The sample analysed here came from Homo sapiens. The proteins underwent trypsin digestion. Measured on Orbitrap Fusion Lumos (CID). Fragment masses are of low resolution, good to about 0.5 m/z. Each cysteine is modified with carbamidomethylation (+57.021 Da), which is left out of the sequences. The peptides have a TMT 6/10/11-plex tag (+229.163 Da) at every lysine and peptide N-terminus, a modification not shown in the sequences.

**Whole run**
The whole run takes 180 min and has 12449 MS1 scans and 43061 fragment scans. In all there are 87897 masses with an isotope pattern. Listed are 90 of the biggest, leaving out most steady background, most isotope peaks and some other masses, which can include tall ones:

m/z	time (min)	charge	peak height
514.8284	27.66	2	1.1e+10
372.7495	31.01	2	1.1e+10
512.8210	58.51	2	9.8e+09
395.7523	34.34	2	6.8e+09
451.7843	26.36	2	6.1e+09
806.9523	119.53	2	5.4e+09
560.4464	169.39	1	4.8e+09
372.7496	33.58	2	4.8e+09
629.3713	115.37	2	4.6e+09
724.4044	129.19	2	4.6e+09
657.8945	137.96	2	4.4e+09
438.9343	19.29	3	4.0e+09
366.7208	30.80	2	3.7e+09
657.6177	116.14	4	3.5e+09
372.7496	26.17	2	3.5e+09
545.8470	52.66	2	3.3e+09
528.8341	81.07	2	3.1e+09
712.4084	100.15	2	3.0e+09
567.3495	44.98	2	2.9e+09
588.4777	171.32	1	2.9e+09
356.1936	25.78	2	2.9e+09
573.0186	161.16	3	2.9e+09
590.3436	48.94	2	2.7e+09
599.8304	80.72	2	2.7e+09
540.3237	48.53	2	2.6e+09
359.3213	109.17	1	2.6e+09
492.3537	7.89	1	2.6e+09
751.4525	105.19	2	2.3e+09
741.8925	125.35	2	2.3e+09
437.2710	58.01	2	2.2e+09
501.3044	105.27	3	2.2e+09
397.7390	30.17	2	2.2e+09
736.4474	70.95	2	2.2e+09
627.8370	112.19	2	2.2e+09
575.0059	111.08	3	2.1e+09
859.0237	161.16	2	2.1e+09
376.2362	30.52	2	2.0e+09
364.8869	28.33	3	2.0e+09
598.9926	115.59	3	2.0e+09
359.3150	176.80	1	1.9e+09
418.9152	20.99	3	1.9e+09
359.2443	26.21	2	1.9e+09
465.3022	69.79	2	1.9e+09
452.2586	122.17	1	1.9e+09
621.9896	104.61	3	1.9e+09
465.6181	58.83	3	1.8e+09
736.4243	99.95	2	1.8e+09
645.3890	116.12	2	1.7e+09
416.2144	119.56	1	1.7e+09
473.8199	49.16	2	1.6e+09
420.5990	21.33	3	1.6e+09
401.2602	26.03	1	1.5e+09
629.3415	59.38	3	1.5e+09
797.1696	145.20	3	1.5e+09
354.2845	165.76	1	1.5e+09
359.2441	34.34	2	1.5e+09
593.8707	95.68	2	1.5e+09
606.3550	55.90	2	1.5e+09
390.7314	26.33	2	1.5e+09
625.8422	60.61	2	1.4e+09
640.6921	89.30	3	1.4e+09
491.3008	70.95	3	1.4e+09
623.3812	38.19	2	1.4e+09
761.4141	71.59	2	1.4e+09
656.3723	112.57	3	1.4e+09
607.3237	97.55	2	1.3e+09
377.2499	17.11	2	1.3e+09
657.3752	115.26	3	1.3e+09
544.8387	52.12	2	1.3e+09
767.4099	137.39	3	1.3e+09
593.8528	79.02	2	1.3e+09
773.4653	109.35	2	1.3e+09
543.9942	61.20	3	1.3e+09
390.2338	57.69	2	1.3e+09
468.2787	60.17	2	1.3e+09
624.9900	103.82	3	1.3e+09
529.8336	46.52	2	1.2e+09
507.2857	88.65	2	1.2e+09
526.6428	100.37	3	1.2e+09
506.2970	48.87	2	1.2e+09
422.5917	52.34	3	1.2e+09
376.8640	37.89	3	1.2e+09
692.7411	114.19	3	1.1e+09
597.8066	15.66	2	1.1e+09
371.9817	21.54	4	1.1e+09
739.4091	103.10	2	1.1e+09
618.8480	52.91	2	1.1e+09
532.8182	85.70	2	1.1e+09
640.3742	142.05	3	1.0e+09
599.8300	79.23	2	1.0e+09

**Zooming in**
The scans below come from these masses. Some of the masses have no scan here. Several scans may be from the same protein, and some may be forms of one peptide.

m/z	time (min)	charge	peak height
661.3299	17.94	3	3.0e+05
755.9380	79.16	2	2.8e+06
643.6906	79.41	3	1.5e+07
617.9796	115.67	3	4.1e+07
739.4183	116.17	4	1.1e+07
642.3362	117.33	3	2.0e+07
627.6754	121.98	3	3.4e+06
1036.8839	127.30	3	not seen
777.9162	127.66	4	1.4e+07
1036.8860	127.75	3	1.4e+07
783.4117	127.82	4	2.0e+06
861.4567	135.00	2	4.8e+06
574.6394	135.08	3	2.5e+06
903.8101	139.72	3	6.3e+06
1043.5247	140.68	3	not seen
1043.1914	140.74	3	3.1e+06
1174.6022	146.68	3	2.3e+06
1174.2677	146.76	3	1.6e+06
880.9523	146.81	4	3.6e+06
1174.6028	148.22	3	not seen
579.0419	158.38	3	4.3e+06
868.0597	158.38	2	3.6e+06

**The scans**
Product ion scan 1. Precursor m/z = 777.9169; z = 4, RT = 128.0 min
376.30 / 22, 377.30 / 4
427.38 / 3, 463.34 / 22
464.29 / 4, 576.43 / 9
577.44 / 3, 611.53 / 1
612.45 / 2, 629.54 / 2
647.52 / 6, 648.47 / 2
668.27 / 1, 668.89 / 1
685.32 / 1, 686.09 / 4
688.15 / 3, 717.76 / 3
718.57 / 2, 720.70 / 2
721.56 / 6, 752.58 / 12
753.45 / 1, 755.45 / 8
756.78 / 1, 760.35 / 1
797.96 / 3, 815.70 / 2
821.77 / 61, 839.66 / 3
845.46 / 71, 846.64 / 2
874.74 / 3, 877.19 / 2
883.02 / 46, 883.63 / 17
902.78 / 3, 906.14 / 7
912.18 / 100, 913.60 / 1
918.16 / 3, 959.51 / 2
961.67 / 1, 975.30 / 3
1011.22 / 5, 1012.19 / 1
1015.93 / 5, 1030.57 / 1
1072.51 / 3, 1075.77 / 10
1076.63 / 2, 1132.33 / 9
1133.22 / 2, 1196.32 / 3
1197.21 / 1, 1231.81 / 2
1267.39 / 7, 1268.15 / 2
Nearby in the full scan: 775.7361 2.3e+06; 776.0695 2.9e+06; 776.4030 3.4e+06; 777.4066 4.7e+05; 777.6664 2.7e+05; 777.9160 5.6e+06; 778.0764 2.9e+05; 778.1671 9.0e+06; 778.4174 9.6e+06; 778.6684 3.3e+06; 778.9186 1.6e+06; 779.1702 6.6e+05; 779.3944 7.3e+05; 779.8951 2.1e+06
Top candidate: LTESINRDSEEPFSSVEIQAALSK
Estimated confidence: 0.99
Protein: DNA replication licensing factor MCM3 (MCM3, P25205)
Ion assignments: [(376.30, "y1"), (463.34, "y2"), (752.58, "b11²⁺"), (1075.77, "b17²⁺"), (1132.33, "b18²⁺"), (576.43, "y3"), (1267.39, "b21²⁺"), (647.52, "y4"), (1011.22, "b16²⁺"), (464.29, "y2 isotope"), (377.30, "y1 isotope"), (874.74, "b13²⁺"), (688.15, "b10²⁺"), (1196.32, "b19²⁺"), (577.44, "y3 isotope"), (918.16, "b14²⁺"), (648.47, "y4 isotope")]

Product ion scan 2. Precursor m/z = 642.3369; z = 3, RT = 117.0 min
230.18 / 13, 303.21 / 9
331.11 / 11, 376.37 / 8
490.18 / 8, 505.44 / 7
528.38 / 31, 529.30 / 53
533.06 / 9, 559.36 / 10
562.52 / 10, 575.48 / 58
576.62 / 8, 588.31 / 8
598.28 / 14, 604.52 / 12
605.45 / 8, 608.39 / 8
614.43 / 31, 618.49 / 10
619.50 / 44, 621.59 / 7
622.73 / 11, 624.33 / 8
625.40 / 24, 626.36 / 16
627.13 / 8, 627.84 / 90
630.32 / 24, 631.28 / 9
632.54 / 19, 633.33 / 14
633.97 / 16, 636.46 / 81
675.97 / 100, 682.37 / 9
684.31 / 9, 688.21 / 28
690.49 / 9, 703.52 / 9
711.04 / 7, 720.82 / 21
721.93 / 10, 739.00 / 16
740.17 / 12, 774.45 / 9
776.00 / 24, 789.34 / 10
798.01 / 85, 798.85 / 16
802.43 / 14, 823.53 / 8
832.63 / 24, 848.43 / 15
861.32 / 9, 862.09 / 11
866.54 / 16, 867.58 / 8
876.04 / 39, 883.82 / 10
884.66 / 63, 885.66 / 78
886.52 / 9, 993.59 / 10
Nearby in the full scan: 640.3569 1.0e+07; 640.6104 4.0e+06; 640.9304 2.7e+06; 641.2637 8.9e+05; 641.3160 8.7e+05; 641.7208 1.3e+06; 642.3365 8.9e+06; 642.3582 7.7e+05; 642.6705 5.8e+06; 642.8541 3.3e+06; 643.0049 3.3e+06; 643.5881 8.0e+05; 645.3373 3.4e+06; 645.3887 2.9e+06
Top candidate: TPMENIGLQDSLLSR with a sodium ion in place of a proton (+21.982 Da) (unlocalised)
Estimated confidence: 0.40
Protein: DNA replication licensing factor MCM3 (MCM3, P25205), if the peptide is right
Ion assignments: [(675.97, "b10²⁺"), (798.01, "y14²⁺"), (636.46, "parent-H2O³⁺"), (575.48, "y5"), (619.50, "y11²⁺"), (876.04, "b14²⁺"), (688.21, "b4"), (832.63, "b13²⁺"), (776.00, "b12²⁺"), (802.43, "b5"), (331.11, "b1"), (559.36, "b3"), (562.52, "y10²⁺"), (684.31, "y12²⁺"), (303.21, "a1"), (576.62, "y5 isotope")]

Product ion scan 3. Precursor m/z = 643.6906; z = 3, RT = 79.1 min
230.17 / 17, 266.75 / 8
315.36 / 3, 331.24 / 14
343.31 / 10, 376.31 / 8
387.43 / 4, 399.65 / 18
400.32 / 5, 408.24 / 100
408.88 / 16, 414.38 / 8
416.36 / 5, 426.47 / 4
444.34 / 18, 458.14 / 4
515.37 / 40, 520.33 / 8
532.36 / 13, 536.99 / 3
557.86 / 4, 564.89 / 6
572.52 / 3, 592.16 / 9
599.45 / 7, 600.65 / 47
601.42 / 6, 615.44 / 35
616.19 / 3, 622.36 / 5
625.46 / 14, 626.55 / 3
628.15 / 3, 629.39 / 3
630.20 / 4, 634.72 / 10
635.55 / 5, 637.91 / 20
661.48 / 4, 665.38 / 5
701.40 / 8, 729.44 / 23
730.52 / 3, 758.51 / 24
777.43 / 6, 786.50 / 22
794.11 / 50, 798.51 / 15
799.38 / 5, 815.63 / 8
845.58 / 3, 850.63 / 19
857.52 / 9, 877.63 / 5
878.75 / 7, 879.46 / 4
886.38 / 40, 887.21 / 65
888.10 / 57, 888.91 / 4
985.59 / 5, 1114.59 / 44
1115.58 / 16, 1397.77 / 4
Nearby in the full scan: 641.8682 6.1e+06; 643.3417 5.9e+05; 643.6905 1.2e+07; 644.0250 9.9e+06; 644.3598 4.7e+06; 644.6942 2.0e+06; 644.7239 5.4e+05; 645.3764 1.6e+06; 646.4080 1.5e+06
Top candidate: LAWEQQEPGERK
Estimated confidence: 0.99
Protein: Ribosome biogenesis protein BOP1 (BOP1, Q14137)
Ion assignments: [(408.24, "y5²⁺"), (794.11, "y11²⁺"), (600.65, "y8²⁺"), (1114.59, "b7"), (515.37, "y2-NH3"), (758.51, "y10²⁺"), (729.44, "b4"), (637.91, "parent-H2O³⁺"), (444.34, "y9³⁺"), (1115.58, "b7 isotope"), (798.51, "y5-NH3"), (331.24, "y3²⁺"), (532.36, "y2"), (634.72, "b9²⁺"), (343.31, "b1"), (857.52, "b5"), (414.38, "b2"), (815.63, "y5"), (266.75, "y2²⁺"), (376.31, "y1"), (777.43, "b11²⁺"), (799.38, "y5-NH3 isotope"), (665.38, "y9²⁺"), (985.59, "b6"), (557.86, "b7²⁺"), (1397.77, "b10"), (661.48, "y3"), (730.52, "b4 isotope"), (315.36, "a1"), (572.52, "a3"), (536.99, "y7²⁺")]

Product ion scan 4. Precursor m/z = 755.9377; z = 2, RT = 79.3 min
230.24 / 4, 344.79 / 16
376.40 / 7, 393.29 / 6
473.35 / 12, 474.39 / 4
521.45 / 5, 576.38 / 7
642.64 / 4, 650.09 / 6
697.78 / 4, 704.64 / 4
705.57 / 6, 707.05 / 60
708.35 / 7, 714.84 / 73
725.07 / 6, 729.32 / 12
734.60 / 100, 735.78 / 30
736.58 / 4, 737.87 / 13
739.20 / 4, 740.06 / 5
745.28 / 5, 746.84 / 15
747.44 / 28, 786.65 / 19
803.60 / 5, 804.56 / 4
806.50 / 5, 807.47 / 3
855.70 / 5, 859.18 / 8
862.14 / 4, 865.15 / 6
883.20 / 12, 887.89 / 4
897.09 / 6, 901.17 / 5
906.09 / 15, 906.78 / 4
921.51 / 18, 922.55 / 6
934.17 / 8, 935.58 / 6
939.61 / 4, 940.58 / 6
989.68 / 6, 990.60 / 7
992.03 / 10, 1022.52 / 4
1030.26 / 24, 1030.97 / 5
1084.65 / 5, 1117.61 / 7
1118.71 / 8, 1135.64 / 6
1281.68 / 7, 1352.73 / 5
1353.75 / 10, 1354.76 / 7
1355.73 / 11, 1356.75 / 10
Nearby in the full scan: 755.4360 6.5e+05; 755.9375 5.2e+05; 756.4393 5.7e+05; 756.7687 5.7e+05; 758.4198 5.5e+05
Top candidate: FQAMDISLK
Estimated confidence: 0.75
Other candidates: YQGEVQSLK at M+1 (confidence 0.10)
Protein: Cell division control protein 45 homolog (CDC45, O75419), if the peptide is right
Ion assignments (top candidate): [(707.05, "b4"), (746.84, "parent-H2O²⁺"), (1118.71, "b8-NH3"), (376.40, "y1"), (1135.64, "b8"), (989.68, "y7-NH3"), (1022.52, "b7")]

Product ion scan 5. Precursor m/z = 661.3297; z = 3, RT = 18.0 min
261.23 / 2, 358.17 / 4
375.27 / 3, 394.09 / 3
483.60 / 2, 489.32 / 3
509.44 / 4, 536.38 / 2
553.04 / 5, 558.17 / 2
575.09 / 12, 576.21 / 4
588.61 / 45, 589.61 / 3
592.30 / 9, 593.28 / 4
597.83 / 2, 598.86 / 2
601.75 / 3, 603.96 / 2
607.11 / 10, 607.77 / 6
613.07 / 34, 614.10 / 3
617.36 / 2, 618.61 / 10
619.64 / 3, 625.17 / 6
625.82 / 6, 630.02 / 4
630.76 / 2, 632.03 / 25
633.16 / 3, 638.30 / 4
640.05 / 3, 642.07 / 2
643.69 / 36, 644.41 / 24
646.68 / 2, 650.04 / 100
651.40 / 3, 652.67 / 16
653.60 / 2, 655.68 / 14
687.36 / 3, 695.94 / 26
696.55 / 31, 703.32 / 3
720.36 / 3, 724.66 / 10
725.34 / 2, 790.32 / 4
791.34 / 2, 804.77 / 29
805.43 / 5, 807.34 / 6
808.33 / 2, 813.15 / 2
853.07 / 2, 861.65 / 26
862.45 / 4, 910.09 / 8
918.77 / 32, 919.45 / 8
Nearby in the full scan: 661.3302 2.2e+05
Top candidate: KQAGSSSASQGCNNQ
Estimated confidence: 0.99
Protein: MAP kinase-activated protein kinase 3 (MAPKAPK3, Q16644)
Ion assignments: [(588.61, "b8²⁺"), (918.77, "b14²⁺"), (804.77, "b12²⁺"), (695.94, "b10²⁺"), (861.65, "b13²⁺"), (632.03, "b9²⁺"), (655.68, "parent-H2O³⁺"), (575.09, "y5-NH3"), (724.66, "b11²⁺"), (592.30, "y5"), (807.34, "y7"), (576.21, "y5-NH3 isotope"), (593.28, "y5 isotope"), (375.27, "y3"), (720.36, "y6"), (261.23, "y2"), (808.33, "y7 isotope")]

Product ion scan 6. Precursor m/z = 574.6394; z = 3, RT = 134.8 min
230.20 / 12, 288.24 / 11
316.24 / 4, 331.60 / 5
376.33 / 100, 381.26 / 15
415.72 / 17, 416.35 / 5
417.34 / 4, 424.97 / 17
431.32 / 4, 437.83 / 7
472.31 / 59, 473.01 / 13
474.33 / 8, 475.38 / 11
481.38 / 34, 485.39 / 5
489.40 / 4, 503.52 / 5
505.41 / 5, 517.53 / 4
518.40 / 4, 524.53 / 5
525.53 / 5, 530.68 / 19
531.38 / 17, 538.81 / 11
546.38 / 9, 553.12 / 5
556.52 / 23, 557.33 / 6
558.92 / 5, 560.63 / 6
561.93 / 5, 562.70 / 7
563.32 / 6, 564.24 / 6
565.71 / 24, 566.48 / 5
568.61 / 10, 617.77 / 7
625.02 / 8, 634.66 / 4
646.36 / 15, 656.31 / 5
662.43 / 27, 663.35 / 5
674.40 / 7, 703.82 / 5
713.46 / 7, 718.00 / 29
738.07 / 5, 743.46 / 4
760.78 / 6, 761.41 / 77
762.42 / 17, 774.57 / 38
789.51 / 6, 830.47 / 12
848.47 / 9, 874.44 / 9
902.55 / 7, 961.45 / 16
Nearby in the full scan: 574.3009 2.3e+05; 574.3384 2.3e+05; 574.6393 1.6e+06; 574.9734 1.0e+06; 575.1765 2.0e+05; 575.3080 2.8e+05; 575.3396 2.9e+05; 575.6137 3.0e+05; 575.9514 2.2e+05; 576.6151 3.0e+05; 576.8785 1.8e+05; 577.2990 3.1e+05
Top candidate: GEFVVSLDDGWIR
Estimated confidence: 0.99
Protein: Putative ATP-dependent RNA helicase DHX57 (DHX57, Q6P158)
Ion assignments: [(761.41, "y6"), (472.31, "b7-H2O²⁺ or y8-H2O²⁺"), (774.57, "b12²⁺"), (481.38, "y8²⁺ or b7²⁺"), (718.00, "b11²⁺"), (662.43, "b4"), (530.68, "y9²⁺"), (531.38, "y4"), (762.42, "y6 isotope"), (424.97, "b6²⁺"), (415.72, "b6-H2O²⁺"), (961.45, "y8 or b7"), (381.26, "y6²⁺"), (646.36, "y5"), (830.47, "b6-H2O"), (538.81, "b8²⁺"), (288.24, "y2"), (848.47, "b6"), (874.44, "y7"), (474.33, "y3"), (625.02, "b10²⁺"), (437.83, "y7²⁺"), (563.32, "b3"), (416.35, "b2"), (663.35, "b4 isotope")]

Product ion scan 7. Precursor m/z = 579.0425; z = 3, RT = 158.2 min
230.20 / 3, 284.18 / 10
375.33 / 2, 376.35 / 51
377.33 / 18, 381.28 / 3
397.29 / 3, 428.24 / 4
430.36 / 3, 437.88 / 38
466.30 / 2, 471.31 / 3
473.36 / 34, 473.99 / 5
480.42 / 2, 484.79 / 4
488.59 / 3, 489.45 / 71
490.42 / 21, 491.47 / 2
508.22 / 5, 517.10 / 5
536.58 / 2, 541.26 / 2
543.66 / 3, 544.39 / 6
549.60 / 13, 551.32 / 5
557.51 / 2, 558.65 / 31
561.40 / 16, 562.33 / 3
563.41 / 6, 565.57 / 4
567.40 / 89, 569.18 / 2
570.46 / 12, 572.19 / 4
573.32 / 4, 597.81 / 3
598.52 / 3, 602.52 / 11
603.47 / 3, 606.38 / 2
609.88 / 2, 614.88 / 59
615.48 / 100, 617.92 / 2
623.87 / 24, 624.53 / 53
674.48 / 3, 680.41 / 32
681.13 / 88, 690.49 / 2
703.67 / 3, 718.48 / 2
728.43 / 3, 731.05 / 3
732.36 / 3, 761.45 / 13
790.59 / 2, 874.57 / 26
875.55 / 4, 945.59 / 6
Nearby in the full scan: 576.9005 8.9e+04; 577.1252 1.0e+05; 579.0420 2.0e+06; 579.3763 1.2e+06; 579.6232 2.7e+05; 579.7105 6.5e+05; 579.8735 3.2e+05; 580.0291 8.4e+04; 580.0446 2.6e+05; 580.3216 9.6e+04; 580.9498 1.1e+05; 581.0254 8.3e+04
Top candidate: SFLLLAASTLLK
Estimated confidence: 0.98
Protein: Ubiquitin carboxyl-terminal hydrolase 34 (USP34, Q70CQ2)
Ion assignments: [(567.40, "b9²⁺"), (489.45, "y2"), (614.88, "b10-H2O²⁺"), (376.35, "y1"), (437.88, "b6²⁺"), (473.36, "b7²⁺"), (680.41, "b11²⁺"), (558.65, "b9-H2O²⁺"), (874.57, "b6"), (623.87, "b10²⁺"), (490.42, "y2 isotope"), (377.33, "y1 isotope"), (602.52, "y3"), (945.59, "b7"), (875.55, "b6 isotope"), (603.47, "y3 isotope"), (703.67, "y4"), (790.59, "y5"), (690.49, "b4")]

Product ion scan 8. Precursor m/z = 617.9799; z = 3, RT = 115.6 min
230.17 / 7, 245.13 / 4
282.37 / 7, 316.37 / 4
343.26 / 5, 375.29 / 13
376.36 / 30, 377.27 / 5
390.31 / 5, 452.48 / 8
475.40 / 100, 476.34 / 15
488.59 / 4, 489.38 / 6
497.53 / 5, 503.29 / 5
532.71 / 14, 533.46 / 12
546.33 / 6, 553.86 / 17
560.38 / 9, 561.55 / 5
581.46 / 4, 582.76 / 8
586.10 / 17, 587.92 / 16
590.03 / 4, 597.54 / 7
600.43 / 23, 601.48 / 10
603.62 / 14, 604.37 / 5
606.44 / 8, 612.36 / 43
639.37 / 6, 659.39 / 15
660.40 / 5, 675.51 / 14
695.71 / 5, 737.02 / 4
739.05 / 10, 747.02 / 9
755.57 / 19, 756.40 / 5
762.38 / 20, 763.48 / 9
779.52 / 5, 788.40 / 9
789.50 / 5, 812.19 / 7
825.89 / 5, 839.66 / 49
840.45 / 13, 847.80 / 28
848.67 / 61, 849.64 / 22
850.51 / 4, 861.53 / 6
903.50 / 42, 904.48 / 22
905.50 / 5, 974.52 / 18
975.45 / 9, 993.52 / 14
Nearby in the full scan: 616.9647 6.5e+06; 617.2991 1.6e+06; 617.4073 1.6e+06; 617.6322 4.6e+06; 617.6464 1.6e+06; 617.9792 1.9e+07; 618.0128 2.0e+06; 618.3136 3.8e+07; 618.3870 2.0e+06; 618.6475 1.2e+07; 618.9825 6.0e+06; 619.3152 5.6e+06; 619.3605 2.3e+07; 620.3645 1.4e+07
Top candidate: ICGVEDAVSEMTRR
Estimated confidence: 0.99
Protein: Phosphoserine phosphatase (PSPH, P78330)
Ion assignments: [(475.40, "y8²⁺ or a2"), (839.66, "b13²⁺"), (612.36, "parent-H2O³⁺"), (903.50, "b6"), (904.48, "b6 isotope"), (762.38, "y6-NH3"), (755.57, "y13²⁺"), (974.52, "b7"), (659.39, "b4"), (532.71, "y9²⁺"), (675.51, "y12²⁺"), (763.48, "y6-NH3 isotope"), (788.40, "b5"), (560.38, "b3"), (975.45, "b7 isotope"), (282.37, "y4²⁺"), (597.54, "y10²⁺"), (546.33, "y4-NH3"), (503.29, "b2"), (779.52, "y6"), (789.50, "b5 isotope"), (660.40, "b4 isotope"), (343.26, "b1"), (390.31, "y6²⁺")]

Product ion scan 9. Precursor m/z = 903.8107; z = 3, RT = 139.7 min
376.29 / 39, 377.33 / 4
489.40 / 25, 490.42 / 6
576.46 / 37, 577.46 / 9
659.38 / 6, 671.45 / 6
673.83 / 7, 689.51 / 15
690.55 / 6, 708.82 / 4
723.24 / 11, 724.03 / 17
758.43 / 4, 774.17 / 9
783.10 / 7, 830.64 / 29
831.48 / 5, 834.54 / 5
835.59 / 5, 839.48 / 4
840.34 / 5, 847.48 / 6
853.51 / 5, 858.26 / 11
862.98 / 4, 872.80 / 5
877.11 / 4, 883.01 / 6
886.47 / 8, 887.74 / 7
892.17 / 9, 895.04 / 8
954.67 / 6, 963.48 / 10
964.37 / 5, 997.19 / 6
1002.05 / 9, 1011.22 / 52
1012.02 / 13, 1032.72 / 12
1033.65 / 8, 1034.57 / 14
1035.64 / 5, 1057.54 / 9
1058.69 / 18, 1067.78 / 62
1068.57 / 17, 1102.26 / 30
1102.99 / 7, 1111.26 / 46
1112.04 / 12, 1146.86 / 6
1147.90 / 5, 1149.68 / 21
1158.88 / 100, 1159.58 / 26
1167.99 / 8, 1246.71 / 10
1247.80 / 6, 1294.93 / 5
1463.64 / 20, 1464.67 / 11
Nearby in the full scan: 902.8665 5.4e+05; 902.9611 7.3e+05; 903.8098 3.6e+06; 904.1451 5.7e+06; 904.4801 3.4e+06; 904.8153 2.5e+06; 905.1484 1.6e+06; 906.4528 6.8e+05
Top candidate: SASSNSAEAGGDTVTLDDILSLK
Estimated confidence: 0.99
Protein: Transcription factor 20 (TCF20, Q9UGU0)
Ion assignments: [(1158.88, "b22-H2O²⁺"), (1067.78, "b20²⁺"), (1011.22, "b19²⁺"), (1111.26, "b21²⁺"), (376.29, "y1"), (576.46, "y3"), (1102.26, "b21-H2O²⁺"), (830.64, "b16-H2O²⁺"), (489.40, "y2"), (1463.64, "b14"), (1058.69, "b20-H2O²⁺"), (724.03, "y11²⁺"), (689.51, "y4"), (1034.57, "b9"), (1032.72, "y7"), (1464.67, "b14 isotope"), (1246.71, "y9"), (963.48, "b8"), (1002.05, "b19-H2O²⁺"), (577.46, "y3 isotope"), (774.17, "b15-H2O²⁺"), (1033.65, "y7 isotope"), (1167.99, "b22²⁺"), (783.10, "b15²⁺"), (659.38, "b5-NH3"), (690.55, "y4 isotope"), (490.42, "y2 isotope"), (954.67, "b18²⁺"), (1247.80, "y9 isotope"), (671.45, "y4-H2O"), (1035.64, "b9 isotope"), (834.54, "b7"), (964.37, "b8 isotope"), (377.33, "y1 isotope"), (839.48, "b16²⁺")]

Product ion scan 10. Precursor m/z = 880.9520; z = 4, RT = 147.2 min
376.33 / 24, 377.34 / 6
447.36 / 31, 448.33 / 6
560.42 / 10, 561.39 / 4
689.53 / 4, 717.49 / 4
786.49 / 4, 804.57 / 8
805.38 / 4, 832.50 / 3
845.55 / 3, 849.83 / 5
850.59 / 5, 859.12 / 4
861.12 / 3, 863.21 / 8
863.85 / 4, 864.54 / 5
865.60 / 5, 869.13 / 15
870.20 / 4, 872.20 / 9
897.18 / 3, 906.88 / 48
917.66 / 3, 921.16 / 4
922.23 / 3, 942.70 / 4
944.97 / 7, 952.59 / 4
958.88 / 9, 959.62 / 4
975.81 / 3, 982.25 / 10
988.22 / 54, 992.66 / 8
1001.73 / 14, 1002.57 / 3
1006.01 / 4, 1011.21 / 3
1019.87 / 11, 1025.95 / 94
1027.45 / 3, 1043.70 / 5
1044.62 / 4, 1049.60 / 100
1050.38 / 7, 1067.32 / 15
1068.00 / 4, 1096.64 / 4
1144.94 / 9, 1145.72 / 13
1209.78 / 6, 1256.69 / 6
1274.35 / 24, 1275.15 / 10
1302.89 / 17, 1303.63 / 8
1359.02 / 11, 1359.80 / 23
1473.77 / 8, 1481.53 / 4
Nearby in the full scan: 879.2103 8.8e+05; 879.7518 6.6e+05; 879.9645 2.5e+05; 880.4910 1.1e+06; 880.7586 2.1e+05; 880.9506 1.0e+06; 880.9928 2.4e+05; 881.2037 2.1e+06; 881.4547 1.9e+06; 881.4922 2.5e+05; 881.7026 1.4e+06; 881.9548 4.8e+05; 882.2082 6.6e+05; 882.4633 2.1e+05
Top candidate: LFYSADAVCFDVDSTVIREEGIDELAK
Estimated confidence: 0.99
Protein: Phosphoserine phosphatase (PSPH, P78330)
Ion assignments: [(447.36, "y2"), (1274.35, "b20²⁺"), (376.33, "y1"), (1302.89, "b21²⁺"), (1067.32, "b17²⁺"), (1001.73, "b16-H2O²⁺"), (1359.02, "b22²⁺"), (560.42, "y3"), (1144.94, "b18²⁺"), (804.57, "y5"), (1256.69, "b9"), (1209.78, "b19²⁺"), (377.34, "y1 isotope"), (448.33, "y2 isotope"), (1096.64, "b8"), (1481.53, "b24²⁺"), (786.49, "y5-H2O"), (689.53, "y4"), (561.39, "y3 isotope"), (805.38, "y5 isotope"), (917.66, "y6")]

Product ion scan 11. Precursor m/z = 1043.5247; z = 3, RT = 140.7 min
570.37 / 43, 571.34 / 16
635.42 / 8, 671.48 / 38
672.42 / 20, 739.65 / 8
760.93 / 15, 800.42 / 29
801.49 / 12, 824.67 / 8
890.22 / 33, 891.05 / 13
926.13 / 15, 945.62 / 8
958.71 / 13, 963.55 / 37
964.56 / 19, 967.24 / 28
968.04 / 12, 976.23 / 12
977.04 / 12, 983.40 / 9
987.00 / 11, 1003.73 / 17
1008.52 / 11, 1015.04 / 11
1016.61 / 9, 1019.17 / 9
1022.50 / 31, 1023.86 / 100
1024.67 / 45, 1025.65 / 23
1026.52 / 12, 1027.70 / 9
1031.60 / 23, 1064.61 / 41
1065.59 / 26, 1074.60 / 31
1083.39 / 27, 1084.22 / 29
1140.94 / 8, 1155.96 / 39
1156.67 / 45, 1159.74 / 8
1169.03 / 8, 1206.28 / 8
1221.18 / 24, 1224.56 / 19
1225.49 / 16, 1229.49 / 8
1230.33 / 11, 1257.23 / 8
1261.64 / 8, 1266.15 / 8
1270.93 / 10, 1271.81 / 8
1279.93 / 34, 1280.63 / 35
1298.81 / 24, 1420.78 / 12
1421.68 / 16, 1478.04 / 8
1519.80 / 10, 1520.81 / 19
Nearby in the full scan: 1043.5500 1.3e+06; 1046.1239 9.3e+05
Top candidate: YNQPFEDTPVVQMATLTYETPQGLR at M+1
Estimated confidence: 0.75
Other candidates: YNQPFEDTPVVQ[Deamidated]MATLTYETPQGLR (confidence 0.10)
Protein: Holliday junction recognition protein (HJURP, Q8NCD3)
Ion assignments (top candidate): [(570.37, "y5"), (1064.61, "y9"), (671.48, "y6"), (963.55, "y8"), (1279.93, "b20²⁺"), (890.22, "b13²⁺"), (800.42, "y7"), (967.24, "b15-H2O²⁺"), (1083.39, "b17²⁺"), (1065.59, "y9 isotope"), (672.42, "y6 isotope"), (1224.56, "b8"), (964.56, "y8 isotope"), (571.34, "y5 isotope"), (1225.49, "b8 isotope"), (976.23, "b15²⁺"), (801.49, "y7 isotope"), (1420.78, "b10 or b23²⁺"), (1008.52, "b6"), (1519.80, "b11"), (1261.64, "y11-NH3"), (635.42, "b3"), (824.67, "b12²⁺"), (1229.49, "b19²⁺"), (945.62, "y8-H2O")]

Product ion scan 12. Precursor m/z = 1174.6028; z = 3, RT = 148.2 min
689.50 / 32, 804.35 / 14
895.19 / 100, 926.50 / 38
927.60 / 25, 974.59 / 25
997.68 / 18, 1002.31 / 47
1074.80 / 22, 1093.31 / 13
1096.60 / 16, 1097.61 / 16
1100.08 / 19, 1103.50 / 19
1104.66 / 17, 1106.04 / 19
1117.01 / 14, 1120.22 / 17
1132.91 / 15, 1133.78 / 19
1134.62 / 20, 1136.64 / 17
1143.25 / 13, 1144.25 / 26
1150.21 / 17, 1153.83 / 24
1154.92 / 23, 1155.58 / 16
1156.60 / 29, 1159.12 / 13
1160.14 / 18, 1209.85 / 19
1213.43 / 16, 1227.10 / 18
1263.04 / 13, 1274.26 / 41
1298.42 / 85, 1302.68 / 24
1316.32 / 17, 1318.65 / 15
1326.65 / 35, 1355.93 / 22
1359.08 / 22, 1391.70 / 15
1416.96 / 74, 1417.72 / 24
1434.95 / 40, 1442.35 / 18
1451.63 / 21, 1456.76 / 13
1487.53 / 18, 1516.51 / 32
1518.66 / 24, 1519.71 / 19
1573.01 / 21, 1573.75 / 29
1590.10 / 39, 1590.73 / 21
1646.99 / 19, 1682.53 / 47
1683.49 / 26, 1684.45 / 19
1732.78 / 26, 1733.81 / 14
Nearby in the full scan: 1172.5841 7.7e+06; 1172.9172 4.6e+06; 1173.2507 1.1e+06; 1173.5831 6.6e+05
Top candidate: LFYSADAVCFDVDSTVIREEGIDELAK at M+1
Estimated confidence: 0.99
Protein: Phosphoserine phosphatase (PSPH, P78330)
Ion assignments: [(895.19, "y14²⁺"), (1298.42, "y21²⁺"), (1416.96, "b23²⁺"), (1002.31, "y16²⁺"), (1274.26, "b20²⁺"), (1434.95, "y24²⁺"), (1590.10, "y26²⁺"), (926.50, "b6"), (1516.51, "y25²⁺"), (689.50, "y4"), (1573.75, "b26²⁺"), (1732.78, "b13"), (927.60, "b6 isotope"), (974.59, "y7"), (1302.68, "b21²⁺"), (1518.66, "b11"), (1355.93, "y22²⁺"), (1359.08, "b22²⁺"), (1209.85, "b19²⁺"), (1519.71, "b11 isotope"), (1103.50, "y8"), (997.68, "b7"), (1213.43, "y19²⁺"), (1096.60, "b8"), (1733.81, "b13 isotope"), (804.35, "y5")]

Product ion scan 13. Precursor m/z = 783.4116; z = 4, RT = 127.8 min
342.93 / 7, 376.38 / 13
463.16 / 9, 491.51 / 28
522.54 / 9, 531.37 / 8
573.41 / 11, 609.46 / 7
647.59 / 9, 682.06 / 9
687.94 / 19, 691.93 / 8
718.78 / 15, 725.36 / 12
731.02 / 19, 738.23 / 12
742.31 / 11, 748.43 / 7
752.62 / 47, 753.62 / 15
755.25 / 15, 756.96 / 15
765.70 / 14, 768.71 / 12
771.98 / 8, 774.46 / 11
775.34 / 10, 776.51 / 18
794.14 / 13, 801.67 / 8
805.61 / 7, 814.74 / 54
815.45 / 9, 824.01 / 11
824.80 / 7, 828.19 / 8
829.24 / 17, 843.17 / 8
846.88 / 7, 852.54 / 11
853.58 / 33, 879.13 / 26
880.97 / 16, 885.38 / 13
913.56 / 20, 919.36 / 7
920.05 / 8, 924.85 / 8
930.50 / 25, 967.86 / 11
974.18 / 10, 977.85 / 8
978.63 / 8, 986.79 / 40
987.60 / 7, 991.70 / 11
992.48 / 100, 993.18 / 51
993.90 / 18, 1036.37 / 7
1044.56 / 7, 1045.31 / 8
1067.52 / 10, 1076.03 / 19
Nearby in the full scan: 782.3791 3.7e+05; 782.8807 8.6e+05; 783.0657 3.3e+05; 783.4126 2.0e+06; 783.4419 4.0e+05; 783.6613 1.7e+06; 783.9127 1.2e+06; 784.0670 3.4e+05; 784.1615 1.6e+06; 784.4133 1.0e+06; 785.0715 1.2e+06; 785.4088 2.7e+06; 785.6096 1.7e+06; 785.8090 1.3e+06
Against scan 1, the neutral mass is about 21.98 Da heavier. The peaks in common include that scan's b10²⁺, b11²⁺, y1, y2 and y4.
Top candidate: LTESINRDSEEPFSSVEIQAALSK plus a sodium ion in place of a proton (+21.982 Da), site not determined
Estimated confidence: 0.90
Protein: DNA replication licensing factor MCM3 (MCM3, P25205)
Ion assignments: [(814.74, "y13²⁺"), (752.62, "b11²⁺"), (986.79, "y16²⁺"), (853.58, "y21³⁺"), (879.13, "y14²⁺"), (687.94, "b10²⁺"), (376.38, "y1"), (573.41, "b3"), (463.16, "y2"), (522.54, "b7²⁺"), (647.59, "y4"), (805.61, "y13-H2O²⁺"), (1044.56, "y17²⁺")]

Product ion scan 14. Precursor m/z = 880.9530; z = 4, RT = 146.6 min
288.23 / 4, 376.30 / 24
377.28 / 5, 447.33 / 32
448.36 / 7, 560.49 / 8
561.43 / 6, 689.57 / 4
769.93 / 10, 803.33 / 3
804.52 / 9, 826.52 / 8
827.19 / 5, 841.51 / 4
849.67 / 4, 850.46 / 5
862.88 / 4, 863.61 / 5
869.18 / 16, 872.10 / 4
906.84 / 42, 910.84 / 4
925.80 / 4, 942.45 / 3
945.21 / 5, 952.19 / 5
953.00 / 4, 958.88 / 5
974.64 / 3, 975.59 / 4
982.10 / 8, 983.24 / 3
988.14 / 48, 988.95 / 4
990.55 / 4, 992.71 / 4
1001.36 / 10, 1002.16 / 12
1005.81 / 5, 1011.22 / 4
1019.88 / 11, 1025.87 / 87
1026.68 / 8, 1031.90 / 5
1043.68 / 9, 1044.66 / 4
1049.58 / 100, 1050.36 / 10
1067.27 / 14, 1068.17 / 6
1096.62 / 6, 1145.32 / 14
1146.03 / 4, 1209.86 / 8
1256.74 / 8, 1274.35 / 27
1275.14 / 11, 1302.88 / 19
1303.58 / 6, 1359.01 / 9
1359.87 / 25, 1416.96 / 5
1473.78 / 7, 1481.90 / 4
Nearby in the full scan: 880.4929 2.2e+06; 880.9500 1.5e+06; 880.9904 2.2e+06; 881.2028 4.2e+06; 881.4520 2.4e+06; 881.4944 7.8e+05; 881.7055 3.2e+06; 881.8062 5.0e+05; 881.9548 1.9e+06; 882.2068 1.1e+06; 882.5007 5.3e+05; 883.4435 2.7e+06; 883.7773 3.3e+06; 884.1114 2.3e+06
Same precursor as scan 10. Shared peaks include scan 10's b20²⁺, b21²⁺, b22²⁺, y1, y2, y3, y4 and y5.
Top candidate: LFYSADAVCFDVDSTVIREEGIDELAK
Estimated confidence: 0.99
Protein: Phosphoserine phosphatase (PSPH, P78330)
Ion assignments: [(447.33, "y2"), (1274.35, "b20²⁺"), (376.30, "y1"), (1302.88, "b21²⁺"), (1067.27, "b17²⁺"), (1145.32, "b18²⁺"), (1002.16, "y16²⁺"), (804.52, "y5"), (1359.01, "b22²⁺"), (560.49, "y3"), (1209.86, "b19²⁺"), (1256.74, "b9"), (448.36, "y2 isotope"), (1096.62, "b8"), (1416.96, "b23²⁺"), (377.28, "y1 isotope"), (689.57, "y4"), (974.64, "y7")]

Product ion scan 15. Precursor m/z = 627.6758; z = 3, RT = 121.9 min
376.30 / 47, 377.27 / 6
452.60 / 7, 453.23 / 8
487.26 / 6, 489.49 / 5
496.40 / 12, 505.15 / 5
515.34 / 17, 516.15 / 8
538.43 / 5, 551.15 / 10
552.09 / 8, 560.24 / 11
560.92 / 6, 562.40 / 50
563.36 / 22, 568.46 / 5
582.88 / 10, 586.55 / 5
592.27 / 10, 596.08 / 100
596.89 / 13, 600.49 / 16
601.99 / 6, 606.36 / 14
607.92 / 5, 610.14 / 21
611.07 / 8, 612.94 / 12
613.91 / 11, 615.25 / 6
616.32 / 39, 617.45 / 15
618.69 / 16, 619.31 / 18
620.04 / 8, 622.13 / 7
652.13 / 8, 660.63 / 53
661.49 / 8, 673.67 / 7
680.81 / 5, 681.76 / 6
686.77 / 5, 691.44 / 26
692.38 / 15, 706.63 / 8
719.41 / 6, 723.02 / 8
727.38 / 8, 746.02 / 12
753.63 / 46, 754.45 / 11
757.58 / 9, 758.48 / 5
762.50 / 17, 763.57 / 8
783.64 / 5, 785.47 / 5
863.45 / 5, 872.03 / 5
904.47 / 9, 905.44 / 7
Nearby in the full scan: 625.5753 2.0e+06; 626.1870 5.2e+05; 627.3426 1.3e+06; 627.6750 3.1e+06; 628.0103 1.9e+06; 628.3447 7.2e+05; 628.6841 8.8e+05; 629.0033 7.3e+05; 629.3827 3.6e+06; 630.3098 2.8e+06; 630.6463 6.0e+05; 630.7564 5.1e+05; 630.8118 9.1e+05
Top candidate: DVAIEFSQAEWK
Estimated confidence: 0.99
Protein: Zinc finger protein 480 (ZNF480, Q8WV37)
Ion assignments: [(596.08, "b9²⁺"), (660.63, "b10²⁺"), (562.40, "y2"), (376.30, "y1"), (753.63, "b11²⁺"), (691.44, "y3"), (563.36, "y2 isotope"), (762.50, "y4"), (515.34, "b3"), (692.38, "y3 isotope"), (496.40, "b7²⁺"), (560.24, "b8²⁺"), (757.58, "b5"), (904.47, "b6"), (763.57, "y4 isotope"), (516.15, "b3 isotope"), (377.27, "y1 isotope"), (719.41, "y10²⁺"), (489.49, "y6²⁺"), (758.48, "b5 isotope")]

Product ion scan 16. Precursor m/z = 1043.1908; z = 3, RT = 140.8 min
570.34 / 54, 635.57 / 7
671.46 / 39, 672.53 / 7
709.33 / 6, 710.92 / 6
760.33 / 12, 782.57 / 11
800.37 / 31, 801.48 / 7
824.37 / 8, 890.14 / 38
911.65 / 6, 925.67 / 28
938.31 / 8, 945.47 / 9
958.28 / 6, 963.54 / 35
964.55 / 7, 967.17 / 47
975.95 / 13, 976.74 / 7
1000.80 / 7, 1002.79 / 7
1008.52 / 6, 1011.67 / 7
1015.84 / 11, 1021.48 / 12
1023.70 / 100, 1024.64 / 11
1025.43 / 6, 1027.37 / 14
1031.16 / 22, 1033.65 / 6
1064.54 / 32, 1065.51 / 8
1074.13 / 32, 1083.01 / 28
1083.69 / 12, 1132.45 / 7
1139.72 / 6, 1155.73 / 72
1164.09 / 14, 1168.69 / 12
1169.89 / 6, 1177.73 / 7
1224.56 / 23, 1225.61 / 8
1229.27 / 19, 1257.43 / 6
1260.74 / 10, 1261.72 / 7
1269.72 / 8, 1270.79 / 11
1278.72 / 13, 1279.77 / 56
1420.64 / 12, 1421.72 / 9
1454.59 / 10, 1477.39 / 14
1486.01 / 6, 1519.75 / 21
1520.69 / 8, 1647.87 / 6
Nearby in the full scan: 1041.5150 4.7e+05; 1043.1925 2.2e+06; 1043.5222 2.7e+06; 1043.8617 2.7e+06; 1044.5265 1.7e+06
Top candidate: YNQPFEDTPVVQMATLTYETPQGLR
Estimated confidence: 0.99
Protein: Holliday junction recognition protein (HJURP, Q8NCD3)
Ion assignments: [(1023.70, "b16-H2O²⁺"), (1155.73, "b18-H2O²⁺"), (1279.77, "b20²⁺"), (570.34, "y5"), (967.17, "b15-H2O²⁺"), (671.46, "y6"), (890.14, "b13²⁺"), (963.54, "y8"), (1064.54, "y9"), (1074.13, "b17-H2O²⁺"), (800.37, "y7"), (925.67, "b14²⁺"), (1083.01, "b17²⁺"), (1224.56, "b8"), (1519.75, "b11"), (1229.27, "b19²⁺"), (1477.39, "b24²⁺"), (1278.72, "y11"), (975.95, "b15²⁺"), (1420.64, "b10 or b23²⁺"), (1270.79, "b20-H2O²⁺"), (1260.74, "y11-H2O"), (945.47, "y8-H2O"), (1065.51, "y9 isotope"), (824.37, "b12²⁺"), (1520.69, "b11 isotope"), (1225.61, "b8 isotope"), (964.55, "y8 isotope"), (801.48, "y7 isotope"), (672.53, "y6 isotope"), (1177.73, "y10"), (1647.87, "b12"), (1008.52, "b6")]

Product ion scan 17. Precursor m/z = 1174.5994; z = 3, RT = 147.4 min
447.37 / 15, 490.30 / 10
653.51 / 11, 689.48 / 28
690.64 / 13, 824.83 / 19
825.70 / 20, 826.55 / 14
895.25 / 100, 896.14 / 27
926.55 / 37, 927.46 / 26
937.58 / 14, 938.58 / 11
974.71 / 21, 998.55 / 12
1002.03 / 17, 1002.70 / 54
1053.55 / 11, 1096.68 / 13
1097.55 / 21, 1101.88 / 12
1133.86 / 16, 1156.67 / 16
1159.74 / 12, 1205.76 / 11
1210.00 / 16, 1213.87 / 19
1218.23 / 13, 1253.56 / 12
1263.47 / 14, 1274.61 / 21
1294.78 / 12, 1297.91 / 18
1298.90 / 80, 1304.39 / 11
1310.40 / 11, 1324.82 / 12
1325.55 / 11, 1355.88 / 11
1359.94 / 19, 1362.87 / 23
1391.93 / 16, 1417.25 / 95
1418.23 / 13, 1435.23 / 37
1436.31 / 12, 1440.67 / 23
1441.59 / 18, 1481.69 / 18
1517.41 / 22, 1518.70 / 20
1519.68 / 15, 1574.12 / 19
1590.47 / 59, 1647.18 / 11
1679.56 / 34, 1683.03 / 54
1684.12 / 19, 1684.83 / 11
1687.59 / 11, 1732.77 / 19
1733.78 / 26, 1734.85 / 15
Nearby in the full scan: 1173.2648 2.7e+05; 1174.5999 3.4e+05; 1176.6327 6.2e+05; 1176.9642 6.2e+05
Top candidate: unassigned

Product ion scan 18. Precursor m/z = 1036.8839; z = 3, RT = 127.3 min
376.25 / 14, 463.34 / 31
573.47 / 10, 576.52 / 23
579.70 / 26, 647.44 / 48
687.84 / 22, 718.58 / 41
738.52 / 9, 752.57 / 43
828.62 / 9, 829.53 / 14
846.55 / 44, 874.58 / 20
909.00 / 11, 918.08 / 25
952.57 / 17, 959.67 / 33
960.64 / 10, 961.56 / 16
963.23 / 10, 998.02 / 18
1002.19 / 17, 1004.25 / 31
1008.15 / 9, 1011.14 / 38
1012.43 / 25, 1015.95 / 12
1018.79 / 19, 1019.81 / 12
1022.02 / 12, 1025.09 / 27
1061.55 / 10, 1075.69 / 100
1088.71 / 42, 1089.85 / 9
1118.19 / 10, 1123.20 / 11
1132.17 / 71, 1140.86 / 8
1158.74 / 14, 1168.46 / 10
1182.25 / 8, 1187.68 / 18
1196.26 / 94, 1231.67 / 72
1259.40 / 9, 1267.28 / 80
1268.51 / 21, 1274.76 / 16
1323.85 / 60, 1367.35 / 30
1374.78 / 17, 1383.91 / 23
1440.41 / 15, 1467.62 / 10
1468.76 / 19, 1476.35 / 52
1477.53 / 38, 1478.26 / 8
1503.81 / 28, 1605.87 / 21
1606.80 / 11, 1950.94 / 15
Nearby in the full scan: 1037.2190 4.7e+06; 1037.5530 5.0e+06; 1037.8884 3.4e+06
The same neutral mass as scan 1, in a different charge state. Shared peaks include scan 1's b17²⁺, b18²⁺, b19²⁺, b21²⁺, y1, y2, y3 and y4.
Top candidate: LTESINRDSEEPFSSVEIQAALSK
Estimated confidence: 0.99
Protein: DNA replication licensing factor MCM3 (MCM3, P25205)
Ion assignments: [(1075.69, "b17²⁺"), (1196.26, "b19²⁺"), (1267.28, "b21²⁺"), (1231.67, "b20²⁺"), (1132.17, "b18²⁺"), (1323.85, "b22²⁺"), (647.44, "y4"), (846.55, "y6"), (752.57, "b11²⁺"), (1088.71, "y8"), (718.58, "y5"), (1011.14, "b16²⁺"), (959.67, "y7"), (463.34, "y2"), (1367.35, "b23²⁺"), (1503.81, "b11"), (918.08, "b14²⁺"), (1383.91, "y23²⁺"), (576.52, "y3"), (687.84, "b10²⁺"), (1605.87, "y13"), (874.58, "b13²⁺"), (1187.68, "y9"), (1002.19, "b16-H2O²⁺"), (1374.78, "b10"), (952.57, "b15-H2O²⁺"), (1274.76, "y10"), (961.56, "b15²⁺"), (1950.94, "y16"), (1158.74, "b8"), (376.25, "y1"), (829.53, "y6-NH3"), (909.00, "b14-H2O²⁺"), (1123.20, "b18-H2O²⁺"), (1606.80, "y13 isotope"), (1168.46, "y19²⁺"), (573.47, "b3"), (960.64, "y7 isotope"), (1089.85, "y8 isotope"), (828.62, "y6-H2O")]

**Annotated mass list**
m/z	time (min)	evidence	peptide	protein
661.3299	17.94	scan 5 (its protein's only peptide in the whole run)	KQAGSSSASQGCNNQ	MAPKAPK3 (rests on one peptide)
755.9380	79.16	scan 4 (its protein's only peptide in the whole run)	FQAMDISLK (uncertain)	CDC45, if the peptide is right (rests on one peptide)
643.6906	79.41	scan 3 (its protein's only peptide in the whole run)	LAWEQQEPGERK	BOP1 (rests on one peptide)
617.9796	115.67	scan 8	ICGVEDAVSEMTRR	PSPH
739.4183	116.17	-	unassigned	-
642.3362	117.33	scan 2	TPMENIGLQDSLLSR plus a sodium ion in place of a proton (+21.982 Da), site not determined (only a guess)	MCM3, if the peptide is right
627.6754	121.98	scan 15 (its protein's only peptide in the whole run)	DVAIEFSQAEWK	ZNF480 (rests on one peptide)
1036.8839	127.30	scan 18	LTESINRDSEEPFSSVEIQAALSK	MCM3
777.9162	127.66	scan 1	LTESINRDSEEPFSSVEIQAALSK	MCM3
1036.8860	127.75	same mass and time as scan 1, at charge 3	LTESINRDSEEPFSSVEIQAALSK	MCM3
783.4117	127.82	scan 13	LTESINRDSEEPFSSVEIQAALSK with a sodium ion in place of a proton (+21.982 Da) (unlocalised)	MCM3
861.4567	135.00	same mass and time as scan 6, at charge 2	GEFVVSLDDGWIR	DHX57
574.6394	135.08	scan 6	GEFVVSLDDGWIR	DHX57
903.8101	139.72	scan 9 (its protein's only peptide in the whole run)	SASSNSAEAGGDTVTLDDILSLK	TCF20 (rests on one peptide)
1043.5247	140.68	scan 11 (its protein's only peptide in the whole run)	YNQPFEDTPVVQMATLTYETPQGLR at M+1 (uncertain)	HJURP (rests on one peptide)
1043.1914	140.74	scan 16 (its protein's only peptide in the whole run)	YNQPFEDTPVVQMATLTYETPQGLR	HJURP (rests on one peptide)
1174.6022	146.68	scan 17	unassigned	-
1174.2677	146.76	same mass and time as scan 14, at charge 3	LFYSADAVCFDVDSTVIREEGIDELAK	PSPH
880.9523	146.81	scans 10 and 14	LFYSADAVCFDVDSTVIREEGIDELAK	PSPH
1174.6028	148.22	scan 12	LFYSADAVCFDVDSTVIREEGIDELAK at M+1	PSPH
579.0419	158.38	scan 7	SFLLLAASTLLK	USP34
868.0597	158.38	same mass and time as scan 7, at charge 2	SFLLLAASTLLK	USP34

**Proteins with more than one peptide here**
- Scans 8, 10, 12 and 14: 2 peptides of Phosphoserine phosphatase (PSPH, P78330). These scans cover residues 10-50 of its 225 residues.